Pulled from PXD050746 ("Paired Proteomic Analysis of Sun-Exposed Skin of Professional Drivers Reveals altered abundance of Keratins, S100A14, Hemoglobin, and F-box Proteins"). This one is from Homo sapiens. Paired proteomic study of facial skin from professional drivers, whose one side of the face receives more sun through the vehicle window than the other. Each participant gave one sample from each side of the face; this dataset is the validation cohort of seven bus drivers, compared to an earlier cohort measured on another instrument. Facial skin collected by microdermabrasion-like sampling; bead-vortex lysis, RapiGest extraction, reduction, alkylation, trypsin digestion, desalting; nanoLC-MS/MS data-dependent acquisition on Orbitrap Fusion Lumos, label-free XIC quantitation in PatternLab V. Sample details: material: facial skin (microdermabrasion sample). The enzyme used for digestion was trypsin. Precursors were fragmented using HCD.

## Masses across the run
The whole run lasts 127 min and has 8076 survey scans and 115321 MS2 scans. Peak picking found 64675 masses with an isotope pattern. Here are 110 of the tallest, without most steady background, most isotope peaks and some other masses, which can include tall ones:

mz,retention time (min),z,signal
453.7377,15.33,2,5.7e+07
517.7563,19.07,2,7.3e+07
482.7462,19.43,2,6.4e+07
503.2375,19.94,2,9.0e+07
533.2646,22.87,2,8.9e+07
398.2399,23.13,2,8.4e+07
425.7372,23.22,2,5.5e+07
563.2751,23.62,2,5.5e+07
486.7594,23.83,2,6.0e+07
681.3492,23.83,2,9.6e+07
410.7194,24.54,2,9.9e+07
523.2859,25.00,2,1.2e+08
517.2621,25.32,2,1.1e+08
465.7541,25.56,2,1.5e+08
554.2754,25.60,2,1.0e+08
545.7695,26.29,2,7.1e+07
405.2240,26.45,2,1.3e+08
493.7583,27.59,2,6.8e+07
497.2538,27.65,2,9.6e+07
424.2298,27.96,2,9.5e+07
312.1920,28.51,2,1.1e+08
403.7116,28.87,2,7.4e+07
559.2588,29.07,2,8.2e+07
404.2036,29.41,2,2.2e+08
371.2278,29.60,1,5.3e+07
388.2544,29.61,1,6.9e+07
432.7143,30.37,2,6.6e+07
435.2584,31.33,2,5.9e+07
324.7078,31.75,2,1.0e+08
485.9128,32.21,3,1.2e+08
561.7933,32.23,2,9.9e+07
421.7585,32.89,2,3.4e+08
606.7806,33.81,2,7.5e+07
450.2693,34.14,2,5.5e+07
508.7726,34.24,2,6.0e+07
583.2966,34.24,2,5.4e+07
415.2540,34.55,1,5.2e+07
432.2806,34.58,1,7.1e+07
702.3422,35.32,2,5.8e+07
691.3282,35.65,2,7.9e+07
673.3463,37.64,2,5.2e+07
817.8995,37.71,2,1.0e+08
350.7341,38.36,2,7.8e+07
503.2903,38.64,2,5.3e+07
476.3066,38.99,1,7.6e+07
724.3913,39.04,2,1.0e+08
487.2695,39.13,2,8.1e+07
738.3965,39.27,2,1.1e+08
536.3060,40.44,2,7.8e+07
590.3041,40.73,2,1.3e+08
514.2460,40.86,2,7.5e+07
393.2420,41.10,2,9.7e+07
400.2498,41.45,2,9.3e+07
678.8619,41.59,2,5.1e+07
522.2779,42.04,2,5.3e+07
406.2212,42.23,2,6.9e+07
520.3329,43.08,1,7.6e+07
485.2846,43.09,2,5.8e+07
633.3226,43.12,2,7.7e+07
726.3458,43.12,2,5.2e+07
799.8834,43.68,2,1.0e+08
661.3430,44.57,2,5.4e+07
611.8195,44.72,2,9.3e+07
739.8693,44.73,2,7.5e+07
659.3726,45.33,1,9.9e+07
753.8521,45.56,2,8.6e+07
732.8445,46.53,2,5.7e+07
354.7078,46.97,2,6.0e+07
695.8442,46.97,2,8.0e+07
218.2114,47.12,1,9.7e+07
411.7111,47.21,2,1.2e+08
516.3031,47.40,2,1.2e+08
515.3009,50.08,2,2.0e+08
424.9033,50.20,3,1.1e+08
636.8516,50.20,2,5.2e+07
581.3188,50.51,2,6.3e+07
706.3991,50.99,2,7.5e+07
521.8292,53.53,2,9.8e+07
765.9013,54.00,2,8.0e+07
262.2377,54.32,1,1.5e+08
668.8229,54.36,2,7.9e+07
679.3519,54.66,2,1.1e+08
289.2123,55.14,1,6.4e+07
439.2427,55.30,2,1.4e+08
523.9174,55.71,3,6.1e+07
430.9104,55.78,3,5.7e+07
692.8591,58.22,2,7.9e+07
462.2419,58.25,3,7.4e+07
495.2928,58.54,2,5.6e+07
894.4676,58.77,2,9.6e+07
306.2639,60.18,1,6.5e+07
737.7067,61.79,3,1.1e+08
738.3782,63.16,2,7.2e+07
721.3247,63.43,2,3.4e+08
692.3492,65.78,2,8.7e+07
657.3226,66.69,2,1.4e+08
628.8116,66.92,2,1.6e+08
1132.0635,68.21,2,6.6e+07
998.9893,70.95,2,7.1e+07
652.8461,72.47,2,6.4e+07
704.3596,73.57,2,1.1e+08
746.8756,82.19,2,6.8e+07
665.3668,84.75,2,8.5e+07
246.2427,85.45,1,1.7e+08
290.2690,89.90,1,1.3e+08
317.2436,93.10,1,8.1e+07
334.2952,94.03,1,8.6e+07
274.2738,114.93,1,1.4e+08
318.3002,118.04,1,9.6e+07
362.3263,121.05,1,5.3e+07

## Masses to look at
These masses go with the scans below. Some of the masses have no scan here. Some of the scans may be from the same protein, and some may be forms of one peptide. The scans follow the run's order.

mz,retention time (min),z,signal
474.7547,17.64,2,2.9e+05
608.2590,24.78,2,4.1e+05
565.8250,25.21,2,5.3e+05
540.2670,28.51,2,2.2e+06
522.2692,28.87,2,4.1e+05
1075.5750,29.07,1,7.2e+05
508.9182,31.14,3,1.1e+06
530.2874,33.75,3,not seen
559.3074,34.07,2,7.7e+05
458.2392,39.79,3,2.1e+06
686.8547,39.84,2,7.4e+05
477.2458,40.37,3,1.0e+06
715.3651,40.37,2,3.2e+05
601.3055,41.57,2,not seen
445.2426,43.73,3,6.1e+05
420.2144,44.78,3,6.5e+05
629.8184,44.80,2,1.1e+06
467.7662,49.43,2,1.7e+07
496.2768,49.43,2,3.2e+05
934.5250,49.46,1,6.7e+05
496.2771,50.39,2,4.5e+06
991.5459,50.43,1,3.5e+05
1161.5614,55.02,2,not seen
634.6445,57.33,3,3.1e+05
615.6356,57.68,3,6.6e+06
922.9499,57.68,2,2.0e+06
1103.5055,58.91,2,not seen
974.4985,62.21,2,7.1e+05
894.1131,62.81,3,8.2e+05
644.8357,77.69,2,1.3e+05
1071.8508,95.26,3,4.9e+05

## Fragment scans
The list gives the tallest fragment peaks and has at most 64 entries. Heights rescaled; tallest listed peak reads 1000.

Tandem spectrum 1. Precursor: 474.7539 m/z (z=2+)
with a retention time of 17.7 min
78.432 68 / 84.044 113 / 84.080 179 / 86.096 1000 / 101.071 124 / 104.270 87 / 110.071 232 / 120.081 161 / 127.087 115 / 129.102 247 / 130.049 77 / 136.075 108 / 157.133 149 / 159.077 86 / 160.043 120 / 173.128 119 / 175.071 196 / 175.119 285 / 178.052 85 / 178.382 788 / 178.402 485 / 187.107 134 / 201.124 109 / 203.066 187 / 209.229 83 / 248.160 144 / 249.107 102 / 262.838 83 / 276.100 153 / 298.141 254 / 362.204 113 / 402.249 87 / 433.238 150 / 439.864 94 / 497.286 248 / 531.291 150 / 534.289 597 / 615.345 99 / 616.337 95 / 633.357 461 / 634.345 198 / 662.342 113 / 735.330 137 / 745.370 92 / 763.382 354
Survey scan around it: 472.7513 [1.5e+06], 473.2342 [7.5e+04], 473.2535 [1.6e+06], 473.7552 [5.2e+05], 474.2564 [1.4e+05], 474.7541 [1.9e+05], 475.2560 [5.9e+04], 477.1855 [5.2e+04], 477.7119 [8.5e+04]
Fragment ions: 248.16 -> y2+; 362.20 -> y3+; 433.24 -> y4+; 534.29 -> y5+; 633.36 -> y6+; 203.07 -> b2+; 129.10 -> y1-H2O+; 615.35 -> y6-H2O+; 616.34 -> y6-NH3+; 298.14 -> b3-H2O+; 175.07 -> a2+; 84.08 -> imm K-NH3; 86.10 -> imm L/I
Candidates: {"DSLVTANTK": "99%"}

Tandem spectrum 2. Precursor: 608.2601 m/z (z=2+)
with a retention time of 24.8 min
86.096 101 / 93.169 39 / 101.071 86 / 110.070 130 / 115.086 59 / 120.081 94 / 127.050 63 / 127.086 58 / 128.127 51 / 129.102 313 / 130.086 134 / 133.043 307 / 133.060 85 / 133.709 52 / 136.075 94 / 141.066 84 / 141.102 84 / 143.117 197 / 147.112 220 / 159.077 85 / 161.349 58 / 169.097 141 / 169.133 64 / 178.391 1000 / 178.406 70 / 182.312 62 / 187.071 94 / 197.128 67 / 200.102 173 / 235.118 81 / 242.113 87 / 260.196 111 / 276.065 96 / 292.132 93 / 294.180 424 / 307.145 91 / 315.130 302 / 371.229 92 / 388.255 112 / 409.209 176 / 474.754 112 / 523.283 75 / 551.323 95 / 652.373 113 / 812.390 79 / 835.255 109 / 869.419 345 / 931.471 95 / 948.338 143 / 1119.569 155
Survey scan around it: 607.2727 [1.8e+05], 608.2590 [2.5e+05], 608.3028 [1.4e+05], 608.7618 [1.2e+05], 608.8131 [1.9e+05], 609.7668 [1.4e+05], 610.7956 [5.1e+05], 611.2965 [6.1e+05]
Fragment ions: 147.11 -> y1+; 260.20 -> y2+; 388.26 -> y3+; 551.32 -> y4+; 652.37 -> y5+; 812.39 -> y6+; 869.42 -> y7+; 187.07 -> b2+; 129.10 -> y1-H2O+; 130.09 -> y1-NH3+; 371.23 -> y3-NH3+; 159.08 -> a2+; 86.10 -> imm L/I; 101.07 -> imm Q; 133.04 -> imm C(cam); 136.08 -> imm Y
Candidates: {"ADC(cam)GC(cam)TYQLK": "99%"}

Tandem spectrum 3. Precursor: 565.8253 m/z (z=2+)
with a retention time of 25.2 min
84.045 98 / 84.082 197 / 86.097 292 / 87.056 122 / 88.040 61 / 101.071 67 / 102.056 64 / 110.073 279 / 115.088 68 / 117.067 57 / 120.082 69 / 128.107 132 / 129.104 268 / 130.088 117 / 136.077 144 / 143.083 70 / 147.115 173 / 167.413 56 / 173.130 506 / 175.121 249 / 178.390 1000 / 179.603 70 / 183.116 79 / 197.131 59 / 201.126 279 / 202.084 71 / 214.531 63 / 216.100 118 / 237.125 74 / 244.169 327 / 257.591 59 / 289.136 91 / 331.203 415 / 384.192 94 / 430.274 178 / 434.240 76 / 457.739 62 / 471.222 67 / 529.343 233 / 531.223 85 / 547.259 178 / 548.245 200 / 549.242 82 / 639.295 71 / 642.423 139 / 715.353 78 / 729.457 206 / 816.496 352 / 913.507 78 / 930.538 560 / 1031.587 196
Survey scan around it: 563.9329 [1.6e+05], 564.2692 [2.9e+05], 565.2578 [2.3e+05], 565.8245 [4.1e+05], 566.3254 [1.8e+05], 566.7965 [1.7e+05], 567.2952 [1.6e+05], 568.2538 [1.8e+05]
Fragment ions: 147.12 -> y1+; 244.17 -> y2+; 331.20 -> y3+; 430.27 -> y4+; 529.34 -> y5+; 642.42 -> y6+; 729.46 -> y7+; 816.50 -> y8+; 930.54 -> y9+; 1031.59 -> y10+; 201.13 -> b2+; 129.10 -> y1-H2O+; 130.09 -> y1-NH3+; 913.51 -> y9-NH3+; 183.12 -> b2-H2O+; 384.19 -> b4-H2O+; 471.22 -> b5-H2O+; 173.13 -> a2+; 202.08 -> int NS; 216.10 -> int TN; 84.08 -> imm K-NH3; 86.10 -> imm L/I; 87.06 -> imm N
Candidates: {"VTNSSIVVSPK": "99%"}

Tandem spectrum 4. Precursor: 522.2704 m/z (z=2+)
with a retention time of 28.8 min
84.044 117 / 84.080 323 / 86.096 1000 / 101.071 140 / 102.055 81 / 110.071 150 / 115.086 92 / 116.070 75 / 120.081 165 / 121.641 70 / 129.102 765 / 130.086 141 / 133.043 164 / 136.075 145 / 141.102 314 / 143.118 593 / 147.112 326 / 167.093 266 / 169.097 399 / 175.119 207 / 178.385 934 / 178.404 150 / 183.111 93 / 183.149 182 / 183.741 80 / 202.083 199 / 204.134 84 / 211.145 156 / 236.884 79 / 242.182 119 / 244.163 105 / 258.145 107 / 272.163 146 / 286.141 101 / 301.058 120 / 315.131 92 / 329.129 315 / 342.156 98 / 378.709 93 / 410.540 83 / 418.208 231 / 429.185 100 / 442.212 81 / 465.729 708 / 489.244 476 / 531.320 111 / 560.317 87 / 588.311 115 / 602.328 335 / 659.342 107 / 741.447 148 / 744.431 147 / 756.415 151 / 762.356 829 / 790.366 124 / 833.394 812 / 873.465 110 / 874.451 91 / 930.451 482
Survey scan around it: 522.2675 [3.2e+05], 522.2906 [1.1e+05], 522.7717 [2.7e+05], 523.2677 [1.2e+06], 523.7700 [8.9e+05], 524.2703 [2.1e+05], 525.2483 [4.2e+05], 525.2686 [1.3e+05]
Fragment ions: 175.12 -> y1+; 418.21 -> y3+; 489.24 -> y4+; 602.33 -> y5+; 762.36 -> y6+; 833.39 -> y7+; 930.45 -> y8+; 465.73 -> y8++; 211.15 -> b2+; 442.21 -> b4+; 183.15 -> a2+; 315.13 -> int AGE(cam); 329.13 -> int PAC(cam); 86.10 -> imm L/I; 133.04 -> imm C(cam)
Candidates: {"IPAC(cam)IAGE(cam)R": "75%"}

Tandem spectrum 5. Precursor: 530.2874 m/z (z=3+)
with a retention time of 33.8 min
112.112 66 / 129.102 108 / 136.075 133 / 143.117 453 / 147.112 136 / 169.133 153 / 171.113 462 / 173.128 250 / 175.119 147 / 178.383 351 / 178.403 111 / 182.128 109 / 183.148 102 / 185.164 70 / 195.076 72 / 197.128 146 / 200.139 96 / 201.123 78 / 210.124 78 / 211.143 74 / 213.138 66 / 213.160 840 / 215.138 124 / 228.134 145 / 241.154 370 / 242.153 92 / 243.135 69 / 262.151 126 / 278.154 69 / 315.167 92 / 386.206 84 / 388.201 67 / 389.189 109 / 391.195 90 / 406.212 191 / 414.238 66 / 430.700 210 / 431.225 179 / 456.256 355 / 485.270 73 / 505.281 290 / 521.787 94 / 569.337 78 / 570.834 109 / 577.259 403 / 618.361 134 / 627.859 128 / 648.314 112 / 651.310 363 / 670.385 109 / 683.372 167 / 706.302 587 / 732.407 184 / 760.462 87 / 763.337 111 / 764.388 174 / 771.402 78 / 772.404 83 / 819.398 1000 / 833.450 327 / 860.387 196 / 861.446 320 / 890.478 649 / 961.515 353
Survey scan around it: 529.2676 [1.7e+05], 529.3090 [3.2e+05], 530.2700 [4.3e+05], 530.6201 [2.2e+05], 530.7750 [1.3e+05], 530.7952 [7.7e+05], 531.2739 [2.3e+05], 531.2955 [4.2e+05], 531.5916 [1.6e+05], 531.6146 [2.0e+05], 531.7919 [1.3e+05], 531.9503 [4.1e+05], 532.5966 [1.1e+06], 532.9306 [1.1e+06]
Fragment ions: 147.11 -> y1+; 278.15 -> y2+; 406.21 -> y3+; 505.28 -> y4+; 618.36 -> y5+; 732.41 -> y6+; 890.48 -> y8+; 961.52 -> y9+; 171.11 -> b2+; 129.10 -> y1-H2O+; 388.20 -> y3-H2O+; 389.19 -> y3-NH3+; 521.79 -> y10-H2O++; 143.12 -> a2+; 315.17 -> int SNI; 386.21 -> int ASNI; 414.24 -> int SNIV
Candidates: {"VASDRVAASNIVQMK": "99%"}

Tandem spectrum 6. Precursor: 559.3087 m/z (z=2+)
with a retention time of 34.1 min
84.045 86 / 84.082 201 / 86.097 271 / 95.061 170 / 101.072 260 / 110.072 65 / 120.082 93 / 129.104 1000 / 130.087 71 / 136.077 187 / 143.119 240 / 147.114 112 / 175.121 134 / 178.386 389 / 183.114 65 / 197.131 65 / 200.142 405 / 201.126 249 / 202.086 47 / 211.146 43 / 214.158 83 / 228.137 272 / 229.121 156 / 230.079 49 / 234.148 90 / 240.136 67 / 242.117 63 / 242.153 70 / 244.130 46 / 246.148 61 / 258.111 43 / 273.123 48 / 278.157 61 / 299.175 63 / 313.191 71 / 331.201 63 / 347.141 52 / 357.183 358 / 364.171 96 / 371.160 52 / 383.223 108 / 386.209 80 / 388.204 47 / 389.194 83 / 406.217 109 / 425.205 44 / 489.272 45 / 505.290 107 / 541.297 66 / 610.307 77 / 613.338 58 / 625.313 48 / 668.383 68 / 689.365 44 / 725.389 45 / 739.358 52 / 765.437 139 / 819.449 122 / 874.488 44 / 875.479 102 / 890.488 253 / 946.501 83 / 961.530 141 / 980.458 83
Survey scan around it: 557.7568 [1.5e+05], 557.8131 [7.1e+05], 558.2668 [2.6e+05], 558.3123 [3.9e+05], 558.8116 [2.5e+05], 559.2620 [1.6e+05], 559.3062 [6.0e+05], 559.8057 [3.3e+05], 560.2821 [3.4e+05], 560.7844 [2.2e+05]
Against scan 5, the neutral mass is about 471.24 Da lighter. Recurring here: that scan's y1+, y2+, y3+, y4+, y8+ and y9+.
Fragment ions: 147.11 -> y1+; 278.16 -> y2+; 406.22 -> y3+; 505.29 -> y4+; 819.45 -> y7+; 890.49 -> y8+; 961.53 -> y9+; 228.14 -> b2+; 299.18 -> b3+; 386.21 -> b4+; 613.34 -> b6+; 130.09 -> y1-NH3+; 388.20 -> y3-H2O+; 389.19 -> y3-NH3+; 129.10 -> a1+; 200.14 -> a2+; 273.12 -> int ASN; 84.05 -> imm Q-NH3; 84.08 -> imm K-NH3; 86.10 -> imm L/I; 101.07 -> imm Q
Candidates: {"(cam)-VAASNIVQMK": "85%"}

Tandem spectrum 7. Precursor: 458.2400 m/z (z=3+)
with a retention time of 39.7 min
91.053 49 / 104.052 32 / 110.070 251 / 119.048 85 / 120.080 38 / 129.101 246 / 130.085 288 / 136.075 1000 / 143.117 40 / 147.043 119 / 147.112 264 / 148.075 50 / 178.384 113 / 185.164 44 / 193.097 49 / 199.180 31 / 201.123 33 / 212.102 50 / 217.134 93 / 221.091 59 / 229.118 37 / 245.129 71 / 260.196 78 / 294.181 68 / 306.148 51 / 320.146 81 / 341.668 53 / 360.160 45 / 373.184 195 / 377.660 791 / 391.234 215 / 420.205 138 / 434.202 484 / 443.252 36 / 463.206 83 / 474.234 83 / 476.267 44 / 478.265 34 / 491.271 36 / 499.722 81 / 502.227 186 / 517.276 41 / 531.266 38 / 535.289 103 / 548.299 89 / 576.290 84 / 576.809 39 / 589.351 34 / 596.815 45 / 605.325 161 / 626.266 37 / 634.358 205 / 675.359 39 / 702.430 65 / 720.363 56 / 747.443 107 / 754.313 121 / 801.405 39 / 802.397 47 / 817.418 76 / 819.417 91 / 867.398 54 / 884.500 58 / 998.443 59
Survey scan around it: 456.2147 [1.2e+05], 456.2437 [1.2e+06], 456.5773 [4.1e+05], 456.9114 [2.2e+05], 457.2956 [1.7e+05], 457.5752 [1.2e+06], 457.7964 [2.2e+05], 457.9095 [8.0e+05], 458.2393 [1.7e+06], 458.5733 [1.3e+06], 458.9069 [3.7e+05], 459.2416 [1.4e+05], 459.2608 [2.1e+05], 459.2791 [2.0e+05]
Fragment ions: 147.11 -> y1+; 294.18 -> y2+; 391.23 -> y3+; 478.27 -> y4+; 535.29 -> y5+; 634.36 -> y6+; 747.44 -> y7+; 884.50 -> y8+; 548.30 -> y10++; 576.81 -> y11++; 605.33 -> y12++; 221.09 -> b2+; 626.27 -> b6+; 129.10 -> y1-H2O+; 130.09 -> y1-NH3+; 517.28 -> y5-H2O+; 596.82 -> y12-NH3++; 531.27 -> b11-H2O++; 193.10 -> a2+; 212.10 -> int PN; 217.13 -> int PF-CO; 245.13 -> int PF; 110.07 -> imm H; 120.08 -> imm F; 136.08 -> imm Y
Candidates: {"YGGPNHIVGSPFK": "99%"}
Probable second peptide in the scan: RTDEHDLMLLK [z=3] - 260.20 -> y2+; 373.18 -> b3+; 502.23 -> b4+; 754.31 -> b6+; 867.40 -> b7+; 998.44 -> b8+

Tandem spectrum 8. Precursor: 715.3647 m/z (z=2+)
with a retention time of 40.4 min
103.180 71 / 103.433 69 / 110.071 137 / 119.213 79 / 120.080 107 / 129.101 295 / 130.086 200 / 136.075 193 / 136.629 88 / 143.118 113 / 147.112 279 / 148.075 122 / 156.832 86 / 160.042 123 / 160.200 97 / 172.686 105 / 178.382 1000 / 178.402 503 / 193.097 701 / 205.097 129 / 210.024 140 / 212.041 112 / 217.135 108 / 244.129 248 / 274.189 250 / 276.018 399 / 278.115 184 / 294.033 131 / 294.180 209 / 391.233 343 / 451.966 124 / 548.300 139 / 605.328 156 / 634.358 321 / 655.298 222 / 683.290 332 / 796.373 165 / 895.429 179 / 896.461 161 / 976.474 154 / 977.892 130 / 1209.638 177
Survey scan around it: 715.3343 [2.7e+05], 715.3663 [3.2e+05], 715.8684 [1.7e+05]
Compared with scan 7, this peptide measures about 57.02 Da heavier. The peaks in common include scan 7's y1+, y2+, y3+, y6+, y10++ and y12++. Shifted by that mass: scan 7's b2+ to 278.12, b6+ to 683.29.
Fragment ions: 147.11 -> y1+; 294.18 -> y2+; 391.23 -> y3+; 634.36 -> y6+; 548.30 -> y10++; 1209.64 -> y12+; 605.33 -> y12++; 278.12 -> b2+; 683.29 -> b6+; 796.37 -> b7+; 895.43 -> b8+; 129.10 -> y1-H2O+; 130.09 -> y1-NH3+; 193.10 -> a1+; 655.30 -> a6+; 244.13 -> int VGS; 110.07 -> imm H; 120.08 -> imm F; 136.08 -> imm Y
Candidates: {"(cam)-YGGPNHIVGSPFK": "85%"}

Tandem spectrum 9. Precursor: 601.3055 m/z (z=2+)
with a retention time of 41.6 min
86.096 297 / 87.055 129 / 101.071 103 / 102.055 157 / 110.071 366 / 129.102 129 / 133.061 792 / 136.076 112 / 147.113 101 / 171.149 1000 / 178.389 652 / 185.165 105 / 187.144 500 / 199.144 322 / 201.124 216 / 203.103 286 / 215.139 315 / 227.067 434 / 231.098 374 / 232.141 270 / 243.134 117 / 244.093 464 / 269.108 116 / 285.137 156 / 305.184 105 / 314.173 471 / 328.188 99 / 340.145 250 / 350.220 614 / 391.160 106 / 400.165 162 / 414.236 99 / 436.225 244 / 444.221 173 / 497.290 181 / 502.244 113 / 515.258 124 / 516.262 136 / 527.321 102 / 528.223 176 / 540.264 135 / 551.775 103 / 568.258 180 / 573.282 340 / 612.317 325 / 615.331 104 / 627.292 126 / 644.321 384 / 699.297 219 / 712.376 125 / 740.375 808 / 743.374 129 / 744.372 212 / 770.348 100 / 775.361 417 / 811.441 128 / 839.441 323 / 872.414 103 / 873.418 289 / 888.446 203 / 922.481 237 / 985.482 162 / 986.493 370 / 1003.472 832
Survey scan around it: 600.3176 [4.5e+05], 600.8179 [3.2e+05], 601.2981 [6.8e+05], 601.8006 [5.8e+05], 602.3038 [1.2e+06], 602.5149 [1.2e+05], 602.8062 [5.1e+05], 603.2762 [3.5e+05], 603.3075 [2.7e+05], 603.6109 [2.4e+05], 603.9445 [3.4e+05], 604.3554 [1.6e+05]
Fragment ions: 147.11 -> y1+; 305.18 -> y3+; 436.23 -> y4+; 573.28 -> y5+; 644.32 -> y6+; 775.36 -> y7+; 888.45 -> y8+; 1003.47 -> y9+; 502.24 -> y9++; 551.78 -> y10++; 199.14 -> b2+; 314.17 -> b3+; 129.10 -> y1-H2O+; 627.29 -> y6-NH3+; 171.15 -> a2+; 328.19 -> int VDL; 340.15 -> int MAH; 86.10 -> imm L/I; 110.07 -> imm H
Candidates: {"VVDLMAHMASK": "99%"}

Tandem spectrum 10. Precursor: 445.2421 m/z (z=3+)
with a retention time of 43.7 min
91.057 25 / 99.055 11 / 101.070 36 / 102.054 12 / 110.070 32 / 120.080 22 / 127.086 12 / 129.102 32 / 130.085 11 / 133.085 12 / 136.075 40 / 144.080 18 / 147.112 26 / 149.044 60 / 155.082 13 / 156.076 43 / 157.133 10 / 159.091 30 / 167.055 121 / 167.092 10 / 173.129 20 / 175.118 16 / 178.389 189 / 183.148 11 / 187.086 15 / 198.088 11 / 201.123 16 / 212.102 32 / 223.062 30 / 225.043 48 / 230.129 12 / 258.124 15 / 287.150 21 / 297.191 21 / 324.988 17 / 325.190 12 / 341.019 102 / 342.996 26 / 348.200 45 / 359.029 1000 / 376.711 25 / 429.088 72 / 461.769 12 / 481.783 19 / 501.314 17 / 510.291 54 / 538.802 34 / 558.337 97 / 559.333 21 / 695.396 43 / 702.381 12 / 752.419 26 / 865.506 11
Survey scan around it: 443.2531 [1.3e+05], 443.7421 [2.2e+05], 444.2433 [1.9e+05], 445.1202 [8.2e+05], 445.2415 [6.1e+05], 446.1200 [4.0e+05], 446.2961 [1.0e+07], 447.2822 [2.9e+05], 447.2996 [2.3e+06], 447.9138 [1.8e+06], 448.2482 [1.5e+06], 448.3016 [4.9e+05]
Fragment ions: 175.12 -> y1+; 501.31 -> y5+; 558.34 -> y6+; 752.42 -> y7+; 376.71 -> y7++; 865.51 -> y8+; 461.77 -> y9++; 510.29 -> y10++; 538.80 -> y11++; 258.12 -> b2+; 230.13 -> a2+; 287.15 -> a3+; 110.07 -> imm H; 159.09 -> imm W
Candidates: {"AWGPGLH(cam)GGIVGR": "55%", "(cam)-AWGPGLHGGIVGR": "5%"}
The peaks do not settle the modification site.

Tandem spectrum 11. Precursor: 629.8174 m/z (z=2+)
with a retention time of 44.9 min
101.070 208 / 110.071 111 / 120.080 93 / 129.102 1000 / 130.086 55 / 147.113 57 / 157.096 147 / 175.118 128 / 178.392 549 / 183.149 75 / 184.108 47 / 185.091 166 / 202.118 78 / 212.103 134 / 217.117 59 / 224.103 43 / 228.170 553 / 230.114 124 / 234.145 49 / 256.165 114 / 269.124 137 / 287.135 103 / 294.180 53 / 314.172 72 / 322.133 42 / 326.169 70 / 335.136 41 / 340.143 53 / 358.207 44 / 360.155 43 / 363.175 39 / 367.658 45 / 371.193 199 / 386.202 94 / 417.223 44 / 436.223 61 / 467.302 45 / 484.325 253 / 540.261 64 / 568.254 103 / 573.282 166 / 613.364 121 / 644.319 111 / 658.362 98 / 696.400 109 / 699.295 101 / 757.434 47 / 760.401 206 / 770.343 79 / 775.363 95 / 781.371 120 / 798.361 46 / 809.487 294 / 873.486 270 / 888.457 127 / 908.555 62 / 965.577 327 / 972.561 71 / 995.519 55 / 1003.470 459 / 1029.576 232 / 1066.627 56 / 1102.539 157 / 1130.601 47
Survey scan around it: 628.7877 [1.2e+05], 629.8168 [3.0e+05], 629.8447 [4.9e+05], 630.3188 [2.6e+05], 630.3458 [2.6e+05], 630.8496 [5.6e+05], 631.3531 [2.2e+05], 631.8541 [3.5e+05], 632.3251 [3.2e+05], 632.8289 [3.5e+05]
Relative to scan 9, this peptide measures about 57.02 Da heavier. Recurring here: scan 9's y1+, y4+, y5+, y6+, y7+ and y9+. Moved by the same mass: that scan's b2+ to 256.17, b3+ to 371.19.
Fragment ions: 147.11 -> y1+; 234.15 -> y2+; 436.22 -> y4+; 573.28 -> y5+; 644.32 -> y6+; 775.36 -> y7+; 1003.47 -> y9+; 1102.54 -> y10+; 157.10 -> b1+; 256.17 -> b2+; 371.19 -> b3+; 130.09 -> y1-NH3+; 217.12 -> y2-NH3+; 129.10 -> a1+; 228.17 -> a2+; 340.14 -> int MAH; 110.07 -> imm H
Candidates: {"(cam)-VVDLMAHMASK": "85%"}

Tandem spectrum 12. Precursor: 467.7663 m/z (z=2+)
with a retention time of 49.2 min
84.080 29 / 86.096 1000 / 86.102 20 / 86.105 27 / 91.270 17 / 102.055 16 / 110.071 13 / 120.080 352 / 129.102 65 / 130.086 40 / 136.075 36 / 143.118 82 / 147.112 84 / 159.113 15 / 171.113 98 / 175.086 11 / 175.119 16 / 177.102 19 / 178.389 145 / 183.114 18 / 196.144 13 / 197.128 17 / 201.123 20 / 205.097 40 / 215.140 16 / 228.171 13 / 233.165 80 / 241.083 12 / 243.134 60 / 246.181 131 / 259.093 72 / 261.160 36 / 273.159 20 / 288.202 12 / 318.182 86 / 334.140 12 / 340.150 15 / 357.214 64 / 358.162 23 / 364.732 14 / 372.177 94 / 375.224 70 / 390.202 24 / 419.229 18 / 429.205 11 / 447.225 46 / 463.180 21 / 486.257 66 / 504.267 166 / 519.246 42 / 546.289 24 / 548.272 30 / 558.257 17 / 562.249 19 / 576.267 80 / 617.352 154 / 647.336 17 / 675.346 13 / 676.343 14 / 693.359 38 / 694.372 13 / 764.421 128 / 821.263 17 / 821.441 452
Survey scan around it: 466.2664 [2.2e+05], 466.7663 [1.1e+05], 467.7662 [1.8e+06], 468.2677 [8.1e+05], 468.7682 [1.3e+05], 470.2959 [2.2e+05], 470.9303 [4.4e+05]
Fragment ions: 147.11 -> y1+; 246.18 -> y2+; 375.22 -> y3+; 504.27 -> y4+; 617.35 -> y5+; 764.42 -> y6+; 821.44 -> y7+; 171.11 -> b2+; 318.18 -> b3+; 129.10 -> y1-H2O+; 130.09 -> y1-NH3+; 228.17 -> y2-H2O+; 357.21 -> y3-H2O+; 486.26 -> y4-H2O+; 143.12 -> a2+; 177.10 -> int GF-CO; 205.10 -> int GF; 215.14 -> int IE-CO; 233.17 -> int FI-CO; 241.08 -> int EE-H2O; 243.13 -> int IE; 259.09 -> int EE; 261.16 -> int FI; 340.15 -> int EEV-H2O; 358.16 -> int EEV; 372.18 -> int IEE; 390.20 -> int FIE; 447.23 -> int GFIE; 519.25 -> int FIEE; 84.08 -> imm K-NH3; 86.10 -> imm L/I; 102.06 -> imm E; 120.08 -> imm F
Candidates: {"IGFIEEVK": "99%"}

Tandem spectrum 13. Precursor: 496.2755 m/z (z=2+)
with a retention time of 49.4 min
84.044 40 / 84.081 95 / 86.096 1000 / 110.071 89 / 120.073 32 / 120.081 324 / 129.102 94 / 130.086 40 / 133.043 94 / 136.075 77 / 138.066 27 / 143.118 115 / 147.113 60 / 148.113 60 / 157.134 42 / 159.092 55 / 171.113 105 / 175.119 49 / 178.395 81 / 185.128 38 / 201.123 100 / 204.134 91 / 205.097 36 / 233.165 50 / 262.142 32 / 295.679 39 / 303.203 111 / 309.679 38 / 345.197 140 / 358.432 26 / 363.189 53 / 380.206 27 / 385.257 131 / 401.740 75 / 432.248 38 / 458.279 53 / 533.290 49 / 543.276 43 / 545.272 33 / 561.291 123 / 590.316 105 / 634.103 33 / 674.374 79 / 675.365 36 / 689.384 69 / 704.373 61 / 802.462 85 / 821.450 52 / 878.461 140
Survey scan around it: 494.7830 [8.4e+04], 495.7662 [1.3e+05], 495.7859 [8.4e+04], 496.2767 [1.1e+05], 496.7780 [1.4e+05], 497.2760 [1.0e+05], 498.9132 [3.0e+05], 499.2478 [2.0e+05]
Fragment ions: 147.11 -> y1+; 432.25 -> y3+; 561.29 -> y4+; 674.37 -> y5+; 821.45 -> y6+; 878.46 -> y7+; 171.11 -> b2+; 129.10 -> y1-H2O+; 130.09 -> y1-NH3+; 543.28 -> y4-H2O+; 143.12 -> a2+; 205.10 -> int GF; 84.04 -> imm E-H2O; 84.08 -> imm K-NH3; 86.10 -> imm L/I; 120.08 -> imm F
Candidates: {"IGFIEE(cam)VK": "40%"}

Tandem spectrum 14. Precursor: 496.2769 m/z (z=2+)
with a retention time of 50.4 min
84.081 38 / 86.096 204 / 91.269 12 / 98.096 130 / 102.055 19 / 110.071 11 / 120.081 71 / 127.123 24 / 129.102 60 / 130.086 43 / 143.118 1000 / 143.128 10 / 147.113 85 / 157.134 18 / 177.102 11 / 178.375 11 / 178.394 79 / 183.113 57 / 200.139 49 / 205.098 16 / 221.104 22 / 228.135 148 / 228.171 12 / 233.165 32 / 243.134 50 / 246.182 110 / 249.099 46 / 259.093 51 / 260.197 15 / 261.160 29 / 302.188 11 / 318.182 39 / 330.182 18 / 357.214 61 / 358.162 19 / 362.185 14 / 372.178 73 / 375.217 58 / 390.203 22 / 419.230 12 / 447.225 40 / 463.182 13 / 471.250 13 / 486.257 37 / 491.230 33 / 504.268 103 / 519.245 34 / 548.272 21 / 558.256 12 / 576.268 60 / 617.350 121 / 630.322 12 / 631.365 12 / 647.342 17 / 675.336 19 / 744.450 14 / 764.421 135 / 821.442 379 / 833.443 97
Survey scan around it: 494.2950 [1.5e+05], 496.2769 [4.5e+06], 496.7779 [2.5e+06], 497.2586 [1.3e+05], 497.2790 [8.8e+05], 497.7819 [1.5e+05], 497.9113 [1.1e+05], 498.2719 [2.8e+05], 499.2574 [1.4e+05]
Against scan 12, this peptide measures about 57.02 Da heavier. Recurring here: scan 12's y1+, y2+, y4+, y5+, y6+ and y7+. Moved by the same mass: that scan's b2+ to 228.14.
Fragment ions: 147.11 -> y1+; 246.18 -> y2+; 504.27 -> y4+; 617.35 -> y5+; 764.42 -> y6+; 821.44 -> y7+; 228.14 -> b2+; 129.10 -> y1-H2O+; 130.09 -> y1-NH3+; 228.17 -> y2-H2O+; 357.21 -> y3-H2O+; 486.26 -> y4-H2O+; 143.12 -> a1+; 200.14 -> a2+; 177.10 -> int GF-CO; 205.10 -> int GF; 233.17 -> int FI-CO; 243.13 -> int IE; 259.09 -> int EE; 261.16 -> int FI; 318.18 -> int GFI; 358.16 -> int EEV; 372.18 -> int IEE; 390.20 -> int FIE; 447.23 -> int GFIE; 519.25 -> int FIEE; 84.08 -> imm K-NH3; 86.10 -> imm L/I; 102.06 -> imm E; 120.08 -> imm F
Candidates: {"(cam)-IGFIEEVK": "85%"}

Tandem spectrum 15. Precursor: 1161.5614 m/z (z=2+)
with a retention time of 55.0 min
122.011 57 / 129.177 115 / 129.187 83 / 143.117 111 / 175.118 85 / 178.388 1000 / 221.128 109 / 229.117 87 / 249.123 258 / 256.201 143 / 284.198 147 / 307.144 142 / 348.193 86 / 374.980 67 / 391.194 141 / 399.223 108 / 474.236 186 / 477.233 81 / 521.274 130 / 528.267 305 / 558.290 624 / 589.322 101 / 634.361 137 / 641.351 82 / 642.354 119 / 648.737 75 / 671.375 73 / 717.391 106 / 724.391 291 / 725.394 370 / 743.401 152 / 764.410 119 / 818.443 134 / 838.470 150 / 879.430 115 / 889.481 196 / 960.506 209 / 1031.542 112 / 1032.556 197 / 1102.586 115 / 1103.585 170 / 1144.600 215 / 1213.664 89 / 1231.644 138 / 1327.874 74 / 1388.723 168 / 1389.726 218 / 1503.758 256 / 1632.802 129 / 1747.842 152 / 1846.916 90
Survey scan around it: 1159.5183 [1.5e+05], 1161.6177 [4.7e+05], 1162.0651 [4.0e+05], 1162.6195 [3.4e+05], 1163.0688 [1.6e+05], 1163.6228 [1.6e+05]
Fragment ions: 175.12 -> y1+; 391.19 -> y3+; 589.32 -> y5+; 717.39 -> y7+; 818.44 -> y8+; 889.48 -> y9+; 960.51 -> y10+; 1031.54 -> y11+; 1102.59 -> y12+; 1388.72 -> y15+; 249.12 -> b2+; 348.19 -> b3+; 477.23 -> b4+; 642.35 -> y6-H2O+; 558.29 -> b5-H2O+; 221.13 -> a2+; 1389.73 -> y15+ M+1
Candidates: {"TFVEVDENGTQAAAATGAVVSER": "99%"}

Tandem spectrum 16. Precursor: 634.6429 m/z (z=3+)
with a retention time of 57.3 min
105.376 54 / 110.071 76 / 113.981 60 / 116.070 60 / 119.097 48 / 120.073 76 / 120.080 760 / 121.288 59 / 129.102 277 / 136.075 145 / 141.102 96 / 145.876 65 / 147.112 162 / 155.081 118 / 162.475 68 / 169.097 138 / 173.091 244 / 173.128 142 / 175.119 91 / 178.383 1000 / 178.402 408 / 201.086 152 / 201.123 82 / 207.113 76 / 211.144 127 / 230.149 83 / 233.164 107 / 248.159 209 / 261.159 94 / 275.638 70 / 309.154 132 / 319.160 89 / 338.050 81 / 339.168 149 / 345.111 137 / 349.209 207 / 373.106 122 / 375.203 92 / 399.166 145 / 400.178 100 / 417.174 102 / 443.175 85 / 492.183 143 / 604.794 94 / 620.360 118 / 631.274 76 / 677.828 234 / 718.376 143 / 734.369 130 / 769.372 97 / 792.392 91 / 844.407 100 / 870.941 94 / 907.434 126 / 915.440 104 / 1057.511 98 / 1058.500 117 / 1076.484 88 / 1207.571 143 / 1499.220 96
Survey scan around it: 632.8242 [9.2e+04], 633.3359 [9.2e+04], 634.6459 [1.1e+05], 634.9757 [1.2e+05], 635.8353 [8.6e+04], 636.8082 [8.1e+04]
Fragment ions: 147.11 -> y1+; 248.16 -> y2+; 349.21 -> y3+; 620.36 -> y6+; 907.43 -> y9+; 1207.57 -> y11+; 677.83 -> y12++; 734.37 -> y13++; 201.09 -> b2+; 129.10 -> y1-H2O+; 230.15 -> y2-H2O+; 116.07 -> y2-NH3++; 769.37 -> y14-NH3++; 417.17 -> b4-H2O+; 173.09 -> a2+; 120.08 -> imm F
Candidates: {"EAFSLFD(cam)KDGDGTITTK": "40%", "EAFSLFDK(cam)DGDGTITTK": "35%"}
The peaks do not settle the modification site.

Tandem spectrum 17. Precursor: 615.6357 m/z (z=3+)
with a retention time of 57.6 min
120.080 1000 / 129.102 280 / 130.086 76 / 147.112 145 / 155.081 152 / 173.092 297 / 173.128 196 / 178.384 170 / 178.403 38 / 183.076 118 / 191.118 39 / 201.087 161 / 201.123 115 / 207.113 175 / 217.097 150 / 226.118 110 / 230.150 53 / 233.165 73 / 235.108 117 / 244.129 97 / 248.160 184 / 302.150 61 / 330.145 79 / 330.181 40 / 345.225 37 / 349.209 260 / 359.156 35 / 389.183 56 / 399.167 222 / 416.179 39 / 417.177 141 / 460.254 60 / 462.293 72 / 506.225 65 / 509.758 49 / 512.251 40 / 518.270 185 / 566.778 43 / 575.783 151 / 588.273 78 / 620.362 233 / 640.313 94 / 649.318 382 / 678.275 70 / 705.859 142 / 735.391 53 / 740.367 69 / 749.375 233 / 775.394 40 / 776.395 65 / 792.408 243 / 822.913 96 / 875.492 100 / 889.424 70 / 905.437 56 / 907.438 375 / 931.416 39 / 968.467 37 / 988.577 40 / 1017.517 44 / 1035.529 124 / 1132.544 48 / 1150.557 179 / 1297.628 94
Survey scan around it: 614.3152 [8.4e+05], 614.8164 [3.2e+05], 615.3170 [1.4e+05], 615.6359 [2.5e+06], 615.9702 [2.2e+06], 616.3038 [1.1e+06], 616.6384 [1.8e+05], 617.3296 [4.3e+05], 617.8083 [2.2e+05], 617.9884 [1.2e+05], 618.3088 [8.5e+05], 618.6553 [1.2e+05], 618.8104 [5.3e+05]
Fragment ions: 147.11 -> y1+; 248.16 -> y2+; 349.21 -> y3+; 462.29 -> y4+; 620.36 -> y6+; 735.39 -> y7+; 792.41 -> y8+; 907.44 -> y9+; 1035.53 -> y10+; 518.27 -> y10++; 1150.56 -> y11+; 575.78 -> y11++; 1297.63 -> y12+; 649.32 -> y12++; 705.86 -> y13++; 749.38 -> y14++; 822.91 -> y15++; 201.09 -> b2+; 129.10 -> y1-H2O+; 130.09 -> y1-NH3+; 230.15 -> y2-H2O+; 889.42 -> y9-H2O+; 1017.52 -> y10-H2O+; 509.76 -> y10-NH3++; 1132.54 -> y11-H2O+; 566.78 -> y11-H2O++; 640.31 -> y12-H2O++; 740.37 -> y14-H2O++; 183.08 -> b2-H2O+; 330.15 -> b3-H2O+; 417.18 -> b4-H2O+; 173.09 -> a2+; 173.13 -> int SL-CO; 201.12 -> int SL; 207.11 -> int FS-CO; 217.10 -> int FS-H2O; 235.11 -> int FS; 244.13 -> int DK; 359.16 -> int DKD; 416.18 -> int DKDG; 506.23 -> int FDKD; 120.08 -> imm F
Candidates: {"EAFSLFDKDGDGTITTK": "99%"}

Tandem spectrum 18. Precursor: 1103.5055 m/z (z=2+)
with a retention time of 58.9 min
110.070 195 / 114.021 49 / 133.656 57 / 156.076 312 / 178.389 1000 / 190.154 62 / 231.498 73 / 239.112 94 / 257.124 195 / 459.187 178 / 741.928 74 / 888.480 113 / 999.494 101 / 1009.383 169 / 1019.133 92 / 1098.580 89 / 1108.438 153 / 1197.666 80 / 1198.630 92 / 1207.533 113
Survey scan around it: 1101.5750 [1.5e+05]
Fragment ions: 156.08 -> y1+; 257.12 -> y2+; 459.19 -> y4+; 1009.38 -> y9+; 1108.44 -> y10+; 1207.53 -> y11+; 999.49 -> b9+; 1098.58 -> b10+; 239.11 -> y2-H2O+; 110.07 -> imm H
Candidates: {"GILGYTEHQVVSSDFNSDTH": "90%"}

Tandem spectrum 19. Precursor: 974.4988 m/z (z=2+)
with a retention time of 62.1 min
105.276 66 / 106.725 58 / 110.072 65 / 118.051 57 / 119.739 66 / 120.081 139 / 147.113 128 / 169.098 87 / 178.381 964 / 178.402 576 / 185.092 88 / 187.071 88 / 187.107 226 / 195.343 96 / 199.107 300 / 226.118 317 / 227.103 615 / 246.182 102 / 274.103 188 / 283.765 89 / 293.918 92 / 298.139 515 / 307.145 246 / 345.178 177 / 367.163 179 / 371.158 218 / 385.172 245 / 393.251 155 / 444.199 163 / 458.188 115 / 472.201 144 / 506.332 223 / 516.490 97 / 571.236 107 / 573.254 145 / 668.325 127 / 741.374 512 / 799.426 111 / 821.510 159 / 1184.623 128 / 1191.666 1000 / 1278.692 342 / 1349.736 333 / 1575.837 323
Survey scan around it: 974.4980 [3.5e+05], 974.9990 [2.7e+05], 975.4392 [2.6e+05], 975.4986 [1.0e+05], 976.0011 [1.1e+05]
Fragment ions: 147.11 -> y1+; 246.18 -> y2+; 393.25 -> y3+; 506.33 -> y4+; 821.51 -> y7+; 1191.67 -> y11+; 1278.69 -> y12+; 1349.74 -> y13+; 1575.84 -> y15+; 187.11 -> b2+; 169.10 -> b2-H2O+; 226.12 -> b3-H2O+; 274.10 -> int SGE; 298.14 -> int PEA; 371.16 -> int SGEP; 385.17 -> int PEAS; 472.20 -> int PSADT; 573.25 -> int PSADTT; 120.08 -> imm F
Candidates: {"VSGEPEASPSADTTILFVK": "99%"}

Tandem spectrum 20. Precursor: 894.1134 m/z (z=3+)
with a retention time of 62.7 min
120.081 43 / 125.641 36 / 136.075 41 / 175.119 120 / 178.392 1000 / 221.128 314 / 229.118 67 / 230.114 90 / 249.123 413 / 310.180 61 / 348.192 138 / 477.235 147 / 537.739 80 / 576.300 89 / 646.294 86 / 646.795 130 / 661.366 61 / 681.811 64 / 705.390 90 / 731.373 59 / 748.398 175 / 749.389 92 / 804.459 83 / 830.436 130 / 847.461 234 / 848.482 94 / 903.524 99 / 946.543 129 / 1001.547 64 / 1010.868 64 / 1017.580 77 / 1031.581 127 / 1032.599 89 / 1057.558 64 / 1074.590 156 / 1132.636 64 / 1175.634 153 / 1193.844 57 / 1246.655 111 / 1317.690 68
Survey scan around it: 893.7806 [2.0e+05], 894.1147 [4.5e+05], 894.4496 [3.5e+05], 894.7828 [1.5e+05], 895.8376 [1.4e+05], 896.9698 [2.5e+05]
Fragment ions: 175.12 -> y1+; 249.12 -> b2+; 348.19 -> b3+; 477.24 -> b4+; 576.30 -> b5+; 221.13 -> a2+; 230.11 -> int ATG; 120.08 -> imm F
Candidates: {"TFVEVDEN(deam)GTQAAAATGAVVSERSLR via the M+1 peak": "55%"}

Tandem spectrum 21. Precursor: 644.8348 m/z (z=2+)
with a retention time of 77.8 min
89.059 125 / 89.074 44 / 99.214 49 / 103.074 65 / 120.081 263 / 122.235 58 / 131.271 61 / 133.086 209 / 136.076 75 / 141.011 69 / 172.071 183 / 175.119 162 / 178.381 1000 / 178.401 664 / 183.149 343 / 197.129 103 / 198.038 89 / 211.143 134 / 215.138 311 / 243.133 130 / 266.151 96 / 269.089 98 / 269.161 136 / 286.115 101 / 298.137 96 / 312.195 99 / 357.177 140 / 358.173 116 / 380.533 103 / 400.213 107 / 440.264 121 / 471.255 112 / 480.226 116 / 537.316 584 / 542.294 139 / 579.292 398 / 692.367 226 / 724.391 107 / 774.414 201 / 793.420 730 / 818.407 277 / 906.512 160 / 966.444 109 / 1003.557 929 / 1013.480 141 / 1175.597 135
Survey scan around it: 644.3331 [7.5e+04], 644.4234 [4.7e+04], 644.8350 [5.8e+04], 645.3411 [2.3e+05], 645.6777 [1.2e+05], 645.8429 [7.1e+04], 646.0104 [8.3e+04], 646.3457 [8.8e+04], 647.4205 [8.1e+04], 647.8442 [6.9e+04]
Fragment ions: 175.12 -> y1+; 579.29 -> y4+; 692.37 -> y5+; 793.42 -> y6+; 906.51 -> y7+; 1003.56 -> y8+; 172.07 -> b2+; 286.12 -> b3+; 269.09 -> b3-NH3+; 312.20 -> int PIT; 120.08 -> imm F
Candidates: {"NGNPITIFQER": "99%"}

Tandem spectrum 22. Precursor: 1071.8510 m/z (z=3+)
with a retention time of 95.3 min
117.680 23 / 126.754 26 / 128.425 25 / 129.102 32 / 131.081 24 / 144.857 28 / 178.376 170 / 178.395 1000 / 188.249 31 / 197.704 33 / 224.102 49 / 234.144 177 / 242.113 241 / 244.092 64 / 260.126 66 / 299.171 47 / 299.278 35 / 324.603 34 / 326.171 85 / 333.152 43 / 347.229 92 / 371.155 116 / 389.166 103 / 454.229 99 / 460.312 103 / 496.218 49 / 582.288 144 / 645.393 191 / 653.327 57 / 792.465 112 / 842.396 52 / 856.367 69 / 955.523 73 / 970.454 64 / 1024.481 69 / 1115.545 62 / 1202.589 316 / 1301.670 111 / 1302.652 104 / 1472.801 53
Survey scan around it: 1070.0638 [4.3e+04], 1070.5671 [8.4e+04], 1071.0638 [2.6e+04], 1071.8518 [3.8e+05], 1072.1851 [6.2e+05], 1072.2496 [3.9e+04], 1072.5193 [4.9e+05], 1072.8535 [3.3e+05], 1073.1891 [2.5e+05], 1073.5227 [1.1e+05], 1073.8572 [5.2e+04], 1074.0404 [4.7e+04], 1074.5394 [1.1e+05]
Fragment ions: 234.14 -> y2+; 347.23 -> y3+; 460.31 -> y4+; 645.39 -> y6+; 792.47 -> y7+; 955.52 -> y8+; 1115.55 -> y9+; 1202.59 -> y10+; 1301.67 -> y11+; 260.13 -> b2+; 389.17 -> b3+; 842.40 -> b7+; 970.45 -> b8+; 129.10 -> y1-H2O+; 242.11 -> b2-H2O+; 371.16 -> b3-H2O+; 131.08 -> a1+; 244.09 -> int DQ; 299.17 -> int GQL; 326.17 -> int PLD; 454.23 -> int PLDQ; 496.22 -> int YFGQ; 582.29 -> int PLDQQ; 653.33 -> int PLDQQA
Candidates: {"(cam)-TTEPLDQQAGSLNNESGLVSC(cam)YFGQLLSK": "35%"}

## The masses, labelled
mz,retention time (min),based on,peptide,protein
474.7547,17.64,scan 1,DSLVTANTK,SERPINB12
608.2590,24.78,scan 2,ADC(cam)GC(cam)TYQLK,FBXO6
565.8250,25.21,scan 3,VTNSSIVVSPK,FBXO6
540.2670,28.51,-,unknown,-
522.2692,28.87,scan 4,IPAC(cam)IAGE(cam)R (uncertain),"DEFA3 (or a close relative), if the peptide is right"
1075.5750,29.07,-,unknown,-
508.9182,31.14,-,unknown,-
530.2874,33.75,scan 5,VASDRVAASNIVQMK,PSMB2
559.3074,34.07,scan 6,(cam)-VAASNIVQMK,PSMB2
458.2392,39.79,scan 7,YGGPNHIVGSPFK,FLNB
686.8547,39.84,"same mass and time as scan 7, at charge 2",YGGPNHIVGSPFK,FLNB
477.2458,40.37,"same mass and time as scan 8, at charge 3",(cam)-YGGPNHIVGSPFK,FLNB
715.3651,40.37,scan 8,(cam)-YGGPNHIVGSPFK,FLNB
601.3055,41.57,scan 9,VVDLMAHMASK,GAPDH
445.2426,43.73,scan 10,AWGPGLH(cam)GGIVGR (uncertain),"FLNB, if the peptide is right"
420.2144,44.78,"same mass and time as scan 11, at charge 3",(cam)-VVDLMAHMASK,GAPDH
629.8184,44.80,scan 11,(cam)-VVDLMAHMASK,GAPDH
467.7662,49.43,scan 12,IGFIEEVK,SERPINB12
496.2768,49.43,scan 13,IGFIEE(cam)VK (only a guess),"SERPINB12, if the peptide is right"
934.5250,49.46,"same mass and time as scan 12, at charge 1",IGFIEEVK,SERPINB12
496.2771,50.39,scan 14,(cam)-IGFIEEVK,SERPINB12
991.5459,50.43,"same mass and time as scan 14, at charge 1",(cam)-IGFIEEVK,SERPINB12
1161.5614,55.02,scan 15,TFVEVDENGTQAAAATGAVVSER,SERPINB12
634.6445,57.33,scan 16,EAFSLFD(cam)KDGDGTITTK (only a guess),"CALM1, if the peptide is right"
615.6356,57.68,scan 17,EAFSLFDKDGDGTITTK,CALM1
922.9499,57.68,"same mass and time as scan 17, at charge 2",EAFSLFDKDGDGTITTK,CALM1
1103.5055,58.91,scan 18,GILGYTEHQVVSSDFNSDTH,GAPDH
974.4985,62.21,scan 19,VSGEPEASPSADTTILFVK,SSR1
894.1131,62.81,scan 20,TFVEVDEN(deam)GTQAAAATGAVVSERSLR via the M+1 peak (uncertain),"SERPINB12, if the peptide is right"
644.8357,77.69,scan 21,NGNPITIFQER,GAPDH
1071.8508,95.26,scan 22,(cam)-TTEPLDQQAGSLNNESGLVSC(cam)YFGQLLSK (only a guess),"a variant or close relative of SERPINB12, if the peptide is right"

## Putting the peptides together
- Scans 1, 12, 14 and 15: 3 peptides of Serpin B12 (SERPINB12, Q96P63). These scans cover residues 2-10, 232-239 and 348-370 of its 405 residues. Scans 13, 20 and 22 may belong here too.
- Scans 2 and 3: 2 peptides of F-box only protein 6 (FBXO6, Q9NRD1). These scans cover residues 175-184 and 250-260 of its 293 residues.
- Scans 5 and 6: 2 peptides of Proteasome subunit beta type-2 (PSMB2, P49721). These scans cover residues 15-29 of its 201 residues.
- Scans 9, 11, 18 and 21: 3 peptides of Glyceraldehyde-3-phosphate dehydrogenase (GAPDH, P04406). These scans cover residues 70-80, 272-291 and 324-334 of its 335 residues.